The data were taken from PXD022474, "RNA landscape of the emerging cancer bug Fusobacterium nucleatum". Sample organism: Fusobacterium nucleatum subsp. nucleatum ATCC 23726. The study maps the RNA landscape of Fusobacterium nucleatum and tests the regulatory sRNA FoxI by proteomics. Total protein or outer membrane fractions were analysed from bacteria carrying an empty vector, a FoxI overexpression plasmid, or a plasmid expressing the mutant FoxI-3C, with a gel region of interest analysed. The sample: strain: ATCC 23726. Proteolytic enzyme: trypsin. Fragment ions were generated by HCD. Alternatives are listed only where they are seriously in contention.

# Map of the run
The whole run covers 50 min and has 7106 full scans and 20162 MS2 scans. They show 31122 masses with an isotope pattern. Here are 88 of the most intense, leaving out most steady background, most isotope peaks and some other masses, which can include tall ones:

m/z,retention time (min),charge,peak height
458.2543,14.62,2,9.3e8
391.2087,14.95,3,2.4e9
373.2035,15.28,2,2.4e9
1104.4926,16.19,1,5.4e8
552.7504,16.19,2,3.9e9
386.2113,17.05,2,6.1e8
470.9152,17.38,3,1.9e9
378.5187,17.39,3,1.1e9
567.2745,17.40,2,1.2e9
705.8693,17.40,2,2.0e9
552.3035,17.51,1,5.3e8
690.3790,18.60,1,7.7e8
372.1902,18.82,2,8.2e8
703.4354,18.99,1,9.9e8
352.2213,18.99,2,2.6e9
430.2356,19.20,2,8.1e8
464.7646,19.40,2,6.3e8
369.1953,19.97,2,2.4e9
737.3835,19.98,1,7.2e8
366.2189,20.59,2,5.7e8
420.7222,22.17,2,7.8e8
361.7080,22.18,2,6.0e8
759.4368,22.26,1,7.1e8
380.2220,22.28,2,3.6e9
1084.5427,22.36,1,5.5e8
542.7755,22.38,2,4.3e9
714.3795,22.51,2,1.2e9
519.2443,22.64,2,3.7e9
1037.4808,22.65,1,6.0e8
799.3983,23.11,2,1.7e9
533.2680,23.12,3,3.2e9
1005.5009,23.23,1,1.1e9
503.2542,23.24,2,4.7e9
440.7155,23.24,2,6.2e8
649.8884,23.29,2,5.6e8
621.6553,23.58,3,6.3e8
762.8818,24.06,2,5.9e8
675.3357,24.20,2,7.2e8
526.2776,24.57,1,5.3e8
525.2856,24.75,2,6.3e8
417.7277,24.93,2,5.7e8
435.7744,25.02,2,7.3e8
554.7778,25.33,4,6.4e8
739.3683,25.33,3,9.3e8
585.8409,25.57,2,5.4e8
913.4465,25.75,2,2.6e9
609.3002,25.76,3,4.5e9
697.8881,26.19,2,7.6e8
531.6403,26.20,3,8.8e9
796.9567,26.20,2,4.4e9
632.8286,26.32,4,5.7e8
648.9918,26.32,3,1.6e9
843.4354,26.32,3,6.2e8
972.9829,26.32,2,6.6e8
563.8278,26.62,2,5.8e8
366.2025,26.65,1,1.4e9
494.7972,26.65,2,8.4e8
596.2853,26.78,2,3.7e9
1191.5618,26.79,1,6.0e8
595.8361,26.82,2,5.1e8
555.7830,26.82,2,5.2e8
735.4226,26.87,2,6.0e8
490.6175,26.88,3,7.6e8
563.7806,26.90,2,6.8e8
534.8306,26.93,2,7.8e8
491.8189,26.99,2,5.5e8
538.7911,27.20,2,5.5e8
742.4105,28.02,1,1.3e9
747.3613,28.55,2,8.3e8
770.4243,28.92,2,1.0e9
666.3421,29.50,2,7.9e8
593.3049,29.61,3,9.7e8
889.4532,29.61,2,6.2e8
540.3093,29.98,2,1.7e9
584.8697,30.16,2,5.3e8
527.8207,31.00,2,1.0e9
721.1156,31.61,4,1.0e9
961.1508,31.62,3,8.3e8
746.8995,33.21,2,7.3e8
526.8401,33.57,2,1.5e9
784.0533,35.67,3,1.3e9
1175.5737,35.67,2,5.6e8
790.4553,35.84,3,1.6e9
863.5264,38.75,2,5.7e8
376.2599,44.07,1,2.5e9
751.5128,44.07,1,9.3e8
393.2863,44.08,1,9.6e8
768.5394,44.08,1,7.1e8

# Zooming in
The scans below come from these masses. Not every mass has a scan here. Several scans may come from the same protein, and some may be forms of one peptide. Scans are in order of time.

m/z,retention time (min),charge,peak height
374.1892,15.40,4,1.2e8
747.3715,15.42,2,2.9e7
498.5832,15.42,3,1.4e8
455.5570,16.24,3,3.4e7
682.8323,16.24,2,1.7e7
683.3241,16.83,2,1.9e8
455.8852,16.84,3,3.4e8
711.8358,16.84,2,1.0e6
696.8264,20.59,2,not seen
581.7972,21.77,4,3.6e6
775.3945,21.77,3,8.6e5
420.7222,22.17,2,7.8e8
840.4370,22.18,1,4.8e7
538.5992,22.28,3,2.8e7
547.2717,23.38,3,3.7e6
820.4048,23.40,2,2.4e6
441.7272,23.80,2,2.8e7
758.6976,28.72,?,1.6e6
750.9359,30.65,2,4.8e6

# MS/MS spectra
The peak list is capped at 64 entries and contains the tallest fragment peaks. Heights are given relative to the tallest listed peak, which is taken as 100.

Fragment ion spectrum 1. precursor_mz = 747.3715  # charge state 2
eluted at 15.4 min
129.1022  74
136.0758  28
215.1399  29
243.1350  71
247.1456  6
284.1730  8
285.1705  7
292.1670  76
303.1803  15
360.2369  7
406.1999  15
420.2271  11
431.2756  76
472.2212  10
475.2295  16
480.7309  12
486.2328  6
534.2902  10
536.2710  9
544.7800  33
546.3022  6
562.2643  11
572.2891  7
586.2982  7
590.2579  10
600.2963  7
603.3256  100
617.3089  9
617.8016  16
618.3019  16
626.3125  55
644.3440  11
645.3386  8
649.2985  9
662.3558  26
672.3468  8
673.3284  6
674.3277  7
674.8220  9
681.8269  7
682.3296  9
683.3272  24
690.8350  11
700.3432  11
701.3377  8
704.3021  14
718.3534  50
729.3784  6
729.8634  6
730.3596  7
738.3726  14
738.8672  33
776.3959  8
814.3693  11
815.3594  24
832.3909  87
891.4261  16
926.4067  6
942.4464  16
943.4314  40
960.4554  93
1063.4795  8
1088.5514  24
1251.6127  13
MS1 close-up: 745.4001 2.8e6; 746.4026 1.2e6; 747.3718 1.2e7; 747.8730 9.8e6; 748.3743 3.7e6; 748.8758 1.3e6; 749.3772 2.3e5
Candidate sequences:
- LEYKQNN[Deamidated]GDAGRK [near certain]
Source protein: Major outer membrane protein (HMPREF0397_1003, D5RCR8)
Assigned peaks: y(3) (360.2369), y(4) (431.2756), y(5) (546.3022), y(6) (603.3256), y(7) (718.3534), y(8) (832.3909), y(9) (960.4554), y(9)(2+) (480.7309), y(10) (1088.5514), y(10)(2+) (544.7800), y(11) (1251.6127), y(11)(2+) (626.3125), y(12)(2+) (690.8350), b(2) (243.1350), b(3) (406.1999), b(4) (534.2902), b(5) (662.3558), b(6) (776.3959), b(7) (891.4261), b(9) (1063.4795), b(12)(2+) (674.3277), y(1)-18 (129.1022), y(6)-17 (586.2982), y(7)-18 (700.3432), y(9)-18 (942.4464), y(9)-17 (943.4314), y(9)-17(2+) (472.2212), y(10)-17(2+) (536.2710), y(11)-18(2+) (617.3089), y(11)-17(2+) (617.8016), y(12)-18(2+) (681.8269), b(5)-18 (644.3440), a(2) (215.1399), precursor-18(2+) (738.3726), precursor-17(2+) (738.8672), AGR internal (285.1705), YK internal (292.1670), YKQ internal (420.2271), KQNN[Deamidated] internal (486.2328), immonium Y (136.0758), y(11)-17(2+) isotope (618.3019), y(12)-18(2+) isotope (682.3296)

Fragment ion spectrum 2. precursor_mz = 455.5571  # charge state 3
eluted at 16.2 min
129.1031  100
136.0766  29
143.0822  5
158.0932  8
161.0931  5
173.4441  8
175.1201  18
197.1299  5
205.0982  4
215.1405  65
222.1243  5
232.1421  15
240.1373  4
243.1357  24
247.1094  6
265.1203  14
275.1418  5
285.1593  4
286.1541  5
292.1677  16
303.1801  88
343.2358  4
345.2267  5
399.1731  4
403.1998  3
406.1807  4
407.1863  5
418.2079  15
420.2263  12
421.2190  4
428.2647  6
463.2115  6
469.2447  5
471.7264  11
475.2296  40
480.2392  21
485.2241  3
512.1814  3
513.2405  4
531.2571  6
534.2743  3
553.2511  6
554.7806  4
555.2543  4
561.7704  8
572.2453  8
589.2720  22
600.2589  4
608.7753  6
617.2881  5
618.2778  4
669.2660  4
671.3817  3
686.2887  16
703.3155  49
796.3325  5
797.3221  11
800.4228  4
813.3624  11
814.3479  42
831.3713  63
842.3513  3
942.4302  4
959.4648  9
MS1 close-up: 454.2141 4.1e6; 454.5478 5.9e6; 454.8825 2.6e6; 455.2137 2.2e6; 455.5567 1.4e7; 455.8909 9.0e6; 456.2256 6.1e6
Compared with scan 1, the neutral mass is about 129.08 Da lighter. Shared peaks include that scan's b(2). Moved by the same mass, divided by the ion's charge: scan 1's y(7) to 589.2720 (y(6) here), y(8) to 703.3155 (y(7) here), y(9) to 831.3713 (y(8) here), y(10) to 959.4648 (y(9) here), y(10)(2+) to 480.2392 (y(9)(2+) here).
Candidate sequences:
- LEYKQNNGDAGR [near certain]
Source protein: Major outer membrane protein (HMPREF0397_1003, D5RCR8)
Assigned peaks: y(1) (175.1201), y(2) (232.1421), y(3) (303.1801), y(4) (418.2079), y(5) (475.2296), y(6) (589.2720), y(7) (703.3155), y(8) (831.3713), y(9) (959.4648), y(9)(2+) (480.2392), y(10)(2+) (561.7704), b(2) (243.1357), y(1)-17 (158.0932), y(3)-17 (286.1541), y(6)-17 (572.2453), y(7)-17 (686.2887), y(8)-18 (813.3624), y(8)-17 (814.3479), y(8)-18(2+) (407.1863), y(9)-17(2+) (471.7264), y(11)-18(2+) (617.2881), a(2) (215.1405), YK internal (292.1677), YKQ internal (420.2263), YKQN internal (534.2743), immonium Y (136.0766)

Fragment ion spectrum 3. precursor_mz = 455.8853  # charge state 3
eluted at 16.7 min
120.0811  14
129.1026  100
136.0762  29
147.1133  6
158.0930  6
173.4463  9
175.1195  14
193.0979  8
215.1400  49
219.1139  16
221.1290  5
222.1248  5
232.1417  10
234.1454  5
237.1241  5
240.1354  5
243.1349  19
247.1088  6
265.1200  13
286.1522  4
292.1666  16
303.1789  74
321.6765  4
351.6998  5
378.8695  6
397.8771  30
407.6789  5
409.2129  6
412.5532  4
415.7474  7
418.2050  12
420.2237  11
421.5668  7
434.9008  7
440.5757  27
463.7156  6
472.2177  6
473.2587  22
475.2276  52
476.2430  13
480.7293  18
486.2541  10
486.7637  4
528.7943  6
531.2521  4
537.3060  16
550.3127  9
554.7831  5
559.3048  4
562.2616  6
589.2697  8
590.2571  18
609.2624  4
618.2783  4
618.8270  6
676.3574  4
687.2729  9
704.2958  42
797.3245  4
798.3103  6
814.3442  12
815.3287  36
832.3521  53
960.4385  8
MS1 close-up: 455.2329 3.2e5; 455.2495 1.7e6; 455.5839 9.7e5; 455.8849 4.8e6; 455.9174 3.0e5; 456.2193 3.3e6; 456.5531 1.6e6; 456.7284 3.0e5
Compared with scan 2, the neutral mass is about 0.98 Da heavier. Shared peaks include that scan's b(2), y(1), y(2), y(3), y(4) and y(5). Shifted by that mass, divided by the ion's charge: scan 2's y(6) to 590.2571, y(7) to 704.2958, y(8) to 832.3521, y(9)(2+) to 480.7293, y(10)(2+) to 562.2616.
Candidate sequences:
- LEYKQNN[Deamidated]GDAGR [very likely]
Source protein: Major outer membrane protein (HMPREF0397_1003, D5RCR8)
Assigned peaks: y(1) (175.1195), y(2) (232.1417), y(3) (303.1789), y(4) (418.2050), y(5) (475.2276), y(6) (590.2571), y(7) (704.2958), y(8) (832.3521), y(9)(2+) (480.7293), y(10)(2+) (562.2616), b(2) (243.1349), y(1)-17 (158.0930), y(3)-17 (286.1522), y(7)-17 (687.2729), y(8)-18 (814.3442), y(8)-17 (815.3287), y(8)-18(2+) (407.6789), y(9)-17(2+) (472.2177), a(2) (215.1400), YK internal (292.1666), YKQ internal (420.2237), immonium Y (136.0762)

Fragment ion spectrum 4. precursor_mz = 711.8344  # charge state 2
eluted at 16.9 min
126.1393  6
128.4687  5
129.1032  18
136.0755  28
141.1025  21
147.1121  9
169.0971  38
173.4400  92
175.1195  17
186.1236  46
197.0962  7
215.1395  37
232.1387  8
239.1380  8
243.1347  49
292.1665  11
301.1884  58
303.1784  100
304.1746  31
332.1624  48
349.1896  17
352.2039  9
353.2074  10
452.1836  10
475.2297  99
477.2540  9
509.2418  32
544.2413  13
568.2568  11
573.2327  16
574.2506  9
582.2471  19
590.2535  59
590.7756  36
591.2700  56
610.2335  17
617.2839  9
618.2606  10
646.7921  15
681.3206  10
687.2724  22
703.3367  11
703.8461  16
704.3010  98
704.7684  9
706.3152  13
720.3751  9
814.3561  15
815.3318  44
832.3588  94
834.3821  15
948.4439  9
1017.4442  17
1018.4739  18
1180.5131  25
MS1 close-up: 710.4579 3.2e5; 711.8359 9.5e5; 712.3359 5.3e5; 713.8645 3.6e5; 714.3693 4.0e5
Against scan 2, this peptide measures about 58.00 Da heavier. Recurring here: that scan's b(2), y(1), y(2), y(3) and y(5). Shifted by that mass, divided by the ion's charge: that scan's y(9)(2+) to 509.2418, y(10)(2+) to 590.7756.
Candidate sequences:
- LEYK[Carboxymethyl]QNNGDAGR [likely]
Source protein: Major outer membrane protein (HMPREF0397_1003, D5RCR8), if the peptide is right
Assigned peaks: y(1) (175.1195), y(2) (232.1387), y(3) (303.1784), y(5) (475.2297), y(9)(2+) (509.2418), y(10)(2+) (590.7756), b(2) (243.1347), b(7) (948.4439), y(8)-17 (814.3561), b(5)-17 (703.3367), a(2) (215.1395), immonium Y (136.0755)

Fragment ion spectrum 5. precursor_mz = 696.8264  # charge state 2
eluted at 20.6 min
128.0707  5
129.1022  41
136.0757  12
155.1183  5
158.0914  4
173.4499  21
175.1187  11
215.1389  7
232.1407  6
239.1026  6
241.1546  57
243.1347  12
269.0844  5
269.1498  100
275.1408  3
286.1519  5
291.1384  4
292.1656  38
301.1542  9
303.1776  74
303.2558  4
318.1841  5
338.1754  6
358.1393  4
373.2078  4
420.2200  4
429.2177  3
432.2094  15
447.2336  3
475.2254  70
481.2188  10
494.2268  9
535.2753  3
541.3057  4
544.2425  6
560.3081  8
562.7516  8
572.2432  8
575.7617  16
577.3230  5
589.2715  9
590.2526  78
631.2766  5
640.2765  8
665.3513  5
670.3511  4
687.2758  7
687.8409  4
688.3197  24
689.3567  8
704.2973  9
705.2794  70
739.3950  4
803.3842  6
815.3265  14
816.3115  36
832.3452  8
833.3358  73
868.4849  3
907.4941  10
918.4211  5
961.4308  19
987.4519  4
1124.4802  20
Against scan 2, this peptide measures about 27.99 Da heavier. The peaks in common include scan 2's b(2), y(1), y(2), y(3), y(5) and y(6). Shifted by that mass, divided by the ion's charge: scan 2's y(9) to 987.4519, y(9)(2+) to 494.2268, y(10)(2+) to 575.7617.
Candidate sequences:
- LEYK[Formyl]QNNGDAGR [likely]
Source protein: Major outer membrane protein (HMPREF0397_1003, D5RCR8), if the peptide is right
Assigned peaks: y(1) (175.1187), y(2) (232.1407), y(3) (303.1776), y(5) (475.2254), y(6) (589.2715), y(9) (987.4519), y(9)(2+) (494.2268), y(10)(2+) (575.7617), y(11)(2+) (640.2765), b(2) (243.1347), b(7) (918.4211), y(1)-17 (158.0914), y(3)-17 (286.1519), y(6)-17 (572.2432), y(11)-18(2+) (631.2766), a(2) (215.1389), precursor-17(2+) (688.3197), immonium Y (136.0757)

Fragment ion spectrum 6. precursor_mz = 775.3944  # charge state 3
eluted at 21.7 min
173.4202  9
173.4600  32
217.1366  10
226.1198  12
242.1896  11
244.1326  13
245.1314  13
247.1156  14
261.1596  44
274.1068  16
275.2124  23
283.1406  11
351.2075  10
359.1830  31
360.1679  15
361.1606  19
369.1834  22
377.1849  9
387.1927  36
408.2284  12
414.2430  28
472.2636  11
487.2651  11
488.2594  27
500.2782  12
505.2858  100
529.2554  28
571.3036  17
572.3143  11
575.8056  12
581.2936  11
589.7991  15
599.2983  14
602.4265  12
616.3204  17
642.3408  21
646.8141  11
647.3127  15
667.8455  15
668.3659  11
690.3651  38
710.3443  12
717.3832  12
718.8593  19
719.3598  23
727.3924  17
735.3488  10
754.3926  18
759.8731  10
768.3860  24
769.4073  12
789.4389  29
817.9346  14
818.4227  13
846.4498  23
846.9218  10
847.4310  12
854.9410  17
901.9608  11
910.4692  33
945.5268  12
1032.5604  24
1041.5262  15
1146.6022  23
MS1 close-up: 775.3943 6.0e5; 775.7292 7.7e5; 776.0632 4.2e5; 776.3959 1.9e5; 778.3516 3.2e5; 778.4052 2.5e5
Candidate sequences:
- LGYQHKWAGHNSGVVGQPFNK [near certain]
Source protein: Major outer membrane protein (HMPREF0397_1003, D5RCR8)
Assigned peaks: y(2) (261.1596), y(3) (408.2284), y(4) (505.2858), y(6) (690.3651), y(7) (789.4389), y(9) (945.5268), y(10) (1032.5604), y(11) (1146.6022), y(12)(2+) (642.3408), b(5) (599.2983), b(6) (727.3924), b(9) (1041.5262), b(10)(2+) (589.7991), b(11)(2+) (646.8141), b(13)(2+) (718.8593), b(14)(2+) (768.3860), b(15)(2+) (817.9346), b(16)(2+) (846.4498), b(17)(2+) (910.4692), y(2)-17 (244.1326), y(4)-17 (488.2594), y(5)-17 (616.3204), y(16)-17(2+) (854.9410), b(5)-18 (581.2936), b(13)-17(2+) (710.3443), b(14)-17(2+) (759.8731), b(17)-17(2+) (901.9608), a(5) (571.3036), precursor-18(3+) (769.4073), PF-28 internal (217.1366), QP internal (226.1198), PF internal (245.1314), GQP internal (283.1406), b(11)(2+) isotope (647.3127), b(13)(2+) isotope (719.3598)

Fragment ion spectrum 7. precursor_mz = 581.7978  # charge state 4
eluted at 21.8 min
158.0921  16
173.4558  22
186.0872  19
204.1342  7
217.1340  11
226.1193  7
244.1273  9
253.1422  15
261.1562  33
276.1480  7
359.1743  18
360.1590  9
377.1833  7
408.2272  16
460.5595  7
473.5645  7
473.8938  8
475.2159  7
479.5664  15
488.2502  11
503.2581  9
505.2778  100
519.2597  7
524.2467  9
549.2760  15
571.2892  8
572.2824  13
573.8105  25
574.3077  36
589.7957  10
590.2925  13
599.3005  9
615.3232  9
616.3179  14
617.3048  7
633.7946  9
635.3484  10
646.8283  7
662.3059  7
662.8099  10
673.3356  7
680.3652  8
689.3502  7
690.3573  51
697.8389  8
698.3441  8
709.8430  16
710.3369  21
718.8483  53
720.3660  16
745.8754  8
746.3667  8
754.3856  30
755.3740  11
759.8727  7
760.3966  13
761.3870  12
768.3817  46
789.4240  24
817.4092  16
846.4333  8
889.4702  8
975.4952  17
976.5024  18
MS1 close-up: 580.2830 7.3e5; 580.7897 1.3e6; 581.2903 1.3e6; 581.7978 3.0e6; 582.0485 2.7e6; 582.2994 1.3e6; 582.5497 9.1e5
The same neutral mass as scan 6, in a different charge state and at about the same time. Recurring here: scan 6's b(13)(2+), b(14)(2+), b(16)(2+), y(2), y(3), y(4), y(6) and y(7).
Candidate sequences:
- LGYQHKWAGHNSGVVGQPFNK [near certain]
Source protein: Major outer membrane protein (HMPREF0397_1003, D5RCR8)
Assigned peaks: y(2) (261.1562), y(3) (408.2272), y(4) (505.2778), y(4)(2+) (253.1422), y(6) (690.3573), y(7) (789.4240), b(5) (599.3005), b(10)(2+) (589.7957), b(11)(2+) (646.8283), b(12)(3+) (460.5595), b(13)(2+) (718.8483), b(13)(3+) (479.5664), b(14)(2+) (768.3817), b(16)(2+) (846.4333), y(2)-17 (244.1273), y(4)-17 (488.2502), y(5)-17 (616.3179), y(6)-17 (673.3356), y(14)-17(2+) (697.8389), b(13)-18(2+) (709.8430), b(13)-17(2+) (710.3369), b(14)-17(2+) (759.8727), GQ-28 internal (158.0921), GQ internal (186.0872), QP internal (226.1193), PFN internal (359.1743), b(10)(2+) isotope (590.2925), y(14)-17(2+) isotope (698.3441)

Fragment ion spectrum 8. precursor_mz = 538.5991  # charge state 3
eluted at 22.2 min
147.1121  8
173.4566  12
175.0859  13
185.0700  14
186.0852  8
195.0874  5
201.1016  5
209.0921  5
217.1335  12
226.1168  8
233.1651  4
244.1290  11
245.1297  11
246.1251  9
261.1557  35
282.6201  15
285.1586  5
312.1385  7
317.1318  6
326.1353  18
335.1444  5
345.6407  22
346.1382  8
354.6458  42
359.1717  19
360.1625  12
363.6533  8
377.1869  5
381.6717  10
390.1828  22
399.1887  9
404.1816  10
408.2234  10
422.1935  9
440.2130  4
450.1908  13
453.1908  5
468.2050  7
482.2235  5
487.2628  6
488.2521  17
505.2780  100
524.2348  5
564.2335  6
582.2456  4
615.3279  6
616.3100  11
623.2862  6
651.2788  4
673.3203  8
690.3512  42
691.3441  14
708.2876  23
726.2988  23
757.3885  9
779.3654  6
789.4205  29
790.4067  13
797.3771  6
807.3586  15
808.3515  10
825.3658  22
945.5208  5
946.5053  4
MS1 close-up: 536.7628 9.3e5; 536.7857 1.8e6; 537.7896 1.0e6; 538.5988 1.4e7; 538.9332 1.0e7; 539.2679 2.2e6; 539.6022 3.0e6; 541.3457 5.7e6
Compared with scan 6, this peptide measures about 710.39 Da lighter. The peaks in common include that scan's y(2), y(3), y(4), y(6), y(7) and y(9).
Candidate sequences:
- W[Oxidation]AGHNSGVVGQPFNK [likely]
- WAGH[Oxidation]NSGVVGQPFNK [long shot]
The site of the modification is ambiguous.
Source protein: Major outer membrane protein (HMPREF0397_1003, D5RCR8), if the peptide is right
Assigned peaks (best match): y(1) (147.1121), y(2) (261.1557), y(3) (408.2234), y(4) (505.2780), y(6) (690.3512), y(7) (789.4205), y(9) (945.5208), b(4) (468.2050), b(5) (582.2456), b(6)(2+) (335.1444), b(7) (726.2988), b(7)(2+) (363.6533), b(8) (825.3658), y(2)-17 (244.1290), y(4)-17 (488.2521), y(5)-17 (616.3100), y(6)-17 (673.3203), b(4)-18 (450.1908), b(5)-18 (564.2335), b(5)-18(2+) (282.6201), b(6)-18(2+) (326.1353), b(7)-18 (708.2876), b(7)-18(2+) (354.6458), b(8)-18 (807.3586), b(8)-17 (808.3515), b(8)-18(2+) (404.1816), b(10)-18(2+) (482.2235), a(1) (175.0859), a(2) (246.1251), GH internal (195.0874), PF-28 internal (217.1335), QP internal (226.1168), PF internal (245.1297), VGQ internal (285.1586), PFN internal (359.1717)

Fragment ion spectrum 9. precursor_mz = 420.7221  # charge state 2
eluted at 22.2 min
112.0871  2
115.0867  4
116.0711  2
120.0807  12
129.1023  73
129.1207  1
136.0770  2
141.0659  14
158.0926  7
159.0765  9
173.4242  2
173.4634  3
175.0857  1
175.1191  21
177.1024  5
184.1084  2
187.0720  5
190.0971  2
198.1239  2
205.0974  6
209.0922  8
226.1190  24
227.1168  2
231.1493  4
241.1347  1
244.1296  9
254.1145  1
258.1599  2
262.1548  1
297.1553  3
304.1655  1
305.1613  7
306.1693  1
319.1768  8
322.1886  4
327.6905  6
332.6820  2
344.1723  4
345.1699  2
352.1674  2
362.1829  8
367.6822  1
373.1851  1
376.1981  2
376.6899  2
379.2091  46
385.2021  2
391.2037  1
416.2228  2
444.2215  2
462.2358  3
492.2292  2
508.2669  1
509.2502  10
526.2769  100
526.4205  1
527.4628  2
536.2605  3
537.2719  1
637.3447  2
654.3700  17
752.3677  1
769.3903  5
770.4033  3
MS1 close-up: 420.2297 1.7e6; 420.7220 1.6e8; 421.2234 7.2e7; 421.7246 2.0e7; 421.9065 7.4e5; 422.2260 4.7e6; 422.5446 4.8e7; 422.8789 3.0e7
Candidate sequences:
- ADKFGFR [near certain]
Source protein: Major outer membrane protein (HMPREF0397_1003, D5RCR8)
Assigned peaks: y(1) (175.1191), y(2) (322.1886), y(3) (379.2091), y(4) (526.2769), y(5) (654.3700), y(5)(2+) (327.6905), y(6) (769.3903), y(6)(2+) (385.2021), b(2) (187.0720), b(4) (462.2358), y(1)-17 (158.0926), y(2)-17 (305.1613), y(3)-17 (362.1829), y(4)-18 (508.2669), y(4)-17 (509.2502), y(5)-17 (637.3447), y(5)-17(2+) (319.1768), y(6)-17 (752.3677), y(6)-18(2+) (376.1981), y(6)-17(2+) (376.6899), b(3)-18 (297.1553), b(4)-18 (444.2215), a(2) (159.0765), FG-28 internal (177.1024), FG internal (205.0974), DK internal (244.1296), FGF internal (352.1674), immonium R-17 (112.0871), immonium F (120.0807)

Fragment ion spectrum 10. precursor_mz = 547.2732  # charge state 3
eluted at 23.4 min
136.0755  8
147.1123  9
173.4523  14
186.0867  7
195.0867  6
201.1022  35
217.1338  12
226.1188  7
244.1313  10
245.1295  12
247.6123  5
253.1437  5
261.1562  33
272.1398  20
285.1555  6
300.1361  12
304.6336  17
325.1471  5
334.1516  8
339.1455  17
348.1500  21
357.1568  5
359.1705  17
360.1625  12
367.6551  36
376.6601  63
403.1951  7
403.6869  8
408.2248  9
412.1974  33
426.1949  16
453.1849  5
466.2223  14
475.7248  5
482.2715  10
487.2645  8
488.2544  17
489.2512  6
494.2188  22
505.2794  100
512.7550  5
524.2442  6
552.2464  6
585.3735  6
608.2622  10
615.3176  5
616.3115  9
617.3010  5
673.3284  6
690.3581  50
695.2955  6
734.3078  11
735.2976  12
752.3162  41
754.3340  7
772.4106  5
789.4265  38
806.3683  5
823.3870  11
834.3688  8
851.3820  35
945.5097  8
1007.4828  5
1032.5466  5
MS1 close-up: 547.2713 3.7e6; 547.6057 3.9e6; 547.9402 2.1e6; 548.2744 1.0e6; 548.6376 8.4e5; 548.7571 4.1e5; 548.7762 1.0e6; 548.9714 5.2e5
Against scan 6, the neutral mass is about 684.36 Da lighter. Recurring here: that scan's y(2), y(3), y(4), y(6), y(7), y(9) and y(10). Shifted by that mass, divided by the ion's charge: that scan's b(9) to 357.1568 (b(3) here), b(10)(2+) to 247.6123 (b(4)(2+) here), b(11)(2+) to 304.6336 (b(5)(2+) here), b(14)(2+) to 426.1949 (b(8)(2+) here).
Candidate sequences:
- [Acetyl]-WAGHNSGVVGQPFNK [very likely]
Source protein: Major outer membrane protein (HMPREF0397_1003, D5RCR8)
Assigned peaks: y(1) (147.1123), y(2) (261.1562), y(3) (408.2248), y(4) (505.2794), y(4)(2+) (253.1437), y(6) (690.3581), y(7) (789.4265), y(9) (945.5097), y(10) (1032.5466), b(2) (300.1361), b(3) (357.1568), b(4) (494.2188), b(4)(2+) (247.6123), b(5) (608.2622), b(5)(2+) (304.6336), b(6) (695.2955), b(6)(2+) (348.1500), b(7) (752.3162), b(7)(2+) (376.6601), b(8) (851.3820), b(8)(2+) (426.1949), b(9)(2+) (475.7248), b(10) (1007.4828), y(2)-17 (244.1313), y(4)-18 (487.2645), y(4)-17 (488.2544), y(5)-17 (616.3115), y(6)-17 (673.3284), y(7)-17 (772.4106), b(3)-18 (339.1455), b(7)-18 (734.3078), b(7)-17 (735.2976), b(7)-18(2+) (367.6551), a(1) (201.1022), a(2) (272.1398), a(4) (466.2223), a(8) (823.3870), GQ internal (186.0867), GH internal (195.0867), PF-28 internal (217.1338), QP internal (226.1188), PF internal (245.1295), VGQ internal (285.1555), PFN internal (359.1705)

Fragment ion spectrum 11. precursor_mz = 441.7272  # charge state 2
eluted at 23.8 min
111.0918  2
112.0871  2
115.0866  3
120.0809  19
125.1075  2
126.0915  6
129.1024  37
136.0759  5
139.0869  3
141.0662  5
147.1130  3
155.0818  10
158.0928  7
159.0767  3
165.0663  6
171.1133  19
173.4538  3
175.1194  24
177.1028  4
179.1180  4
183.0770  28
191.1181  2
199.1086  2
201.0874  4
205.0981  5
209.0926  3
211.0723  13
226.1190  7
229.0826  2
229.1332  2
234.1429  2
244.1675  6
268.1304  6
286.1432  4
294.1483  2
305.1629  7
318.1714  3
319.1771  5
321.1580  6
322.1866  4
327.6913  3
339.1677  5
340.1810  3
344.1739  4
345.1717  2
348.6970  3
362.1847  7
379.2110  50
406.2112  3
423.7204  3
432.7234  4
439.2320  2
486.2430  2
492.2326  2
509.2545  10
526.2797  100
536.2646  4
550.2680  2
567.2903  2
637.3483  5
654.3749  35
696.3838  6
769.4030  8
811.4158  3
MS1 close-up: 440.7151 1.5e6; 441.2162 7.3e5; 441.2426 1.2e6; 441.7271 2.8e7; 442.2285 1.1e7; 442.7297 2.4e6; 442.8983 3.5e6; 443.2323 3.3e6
Relative to scan 9, the neutral mass is about 42.01 Da heavier. The peaks in common include that scan's y(1), y(2), y(3), y(4), y(5), y(5)(2+) and y(6). Shifted by that mass: that scan's b(2) to 229.0826.
Candidate sequences:
- [Acetyl]-ADKFGFR [very likely]
Source protein: Major outer membrane protein (HMPREF0397_1003, D5RCR8)
Assigned peaks: y(1) (175.1194), y(2) (322.1866), y(3) (379.2110), y(4) (526.2797), y(5) (654.3749), y(5)(2+) (327.6913), y(6) (769.4030), b(2) (229.0826), y(1)-17 (158.0928), y(2)-17 (305.1629), y(3)-17 (362.1847), y(4)-17 (509.2545), y(5)-17 (637.3483), y(5)-17(2+) (319.1771), b(2)-18 (211.0723), b(3)-18 (339.1677), a(2) (201.0874), precursor-18(2+) (432.7234), FG-28 internal (177.1028), FG internal (205.0981), immonium R-17 (112.0871), immonium F (120.0809)

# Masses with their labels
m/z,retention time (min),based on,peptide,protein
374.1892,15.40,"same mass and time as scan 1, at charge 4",LEYKQNN[Deamidated]GDAGRK,Major outer membrane protein (D5RCR8)
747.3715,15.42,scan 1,LEYKQNN[Deamidated]GDAGRK,Major outer membrane protein (D5RCR8)
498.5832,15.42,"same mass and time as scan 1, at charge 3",LEYKQNN[Deamidated]GDAGRK,Major outer membrane protein (D5RCR8)
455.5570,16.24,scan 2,LEYKQNNGDAGR,Major outer membrane protein (D5RCR8)
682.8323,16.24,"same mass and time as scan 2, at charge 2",LEYKQNNGDAGR,Major outer membrane protein (D5RCR8)
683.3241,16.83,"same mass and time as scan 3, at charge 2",LEYKQNN[Deamidated]GDAGR,Major outer membrane protein (D5RCR8)
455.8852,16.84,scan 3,LEYKQNN[Deamidated]GDAGR,Major outer membrane protein (D5RCR8)
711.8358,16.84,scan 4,LEYK[Carboxymethyl]QNNGDAGR (uncertain),"Major outer membrane protein (D5RCR8), if the peptide is right"
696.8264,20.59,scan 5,LEYK[Formyl]QNNGDAGR (uncertain),"Major outer membrane protein (D5RCR8), if the peptide is right"
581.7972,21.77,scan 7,LGYQHKWAGHNSGVVGQPFNK,Major outer membrane protein (D5RCR8)
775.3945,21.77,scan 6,LGYQHKWAGHNSGVVGQPFNK,Major outer membrane protein (D5RCR8)
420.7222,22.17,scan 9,ADKFGFR,Major outer membrane protein (D5RCR8)
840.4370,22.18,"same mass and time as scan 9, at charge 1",ADKFGFR,Major outer membrane protein (D5RCR8)
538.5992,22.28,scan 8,W[Oxidation]AGHNSGVVGQPFNK (uncertain),"Major outer membrane protein (D5RCR8), if the peptide is right"
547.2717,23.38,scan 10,[Acetyl]-WAGHNSGVVGQPFNK,Major outer membrane protein (D5RCR8)
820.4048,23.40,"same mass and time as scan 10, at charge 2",[Acetyl]-WAGHNSGVVGQPFNK,Major outer membrane protein (D5RCR8)
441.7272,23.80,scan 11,[Acetyl]-ADKFGFR,Major outer membrane protein (D5RCR8)
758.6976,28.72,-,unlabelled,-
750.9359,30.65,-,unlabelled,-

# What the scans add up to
- Scans 1, 2, 3, 6, 7, 9, 10 and 11: 5 peptides of Major outer membrane protein (HMPREF0397_1003, D5RCR8). These scans cover residues 153-165 and 187-214 of its 368 residues. Scans 4, 5 and 8 may belong here too.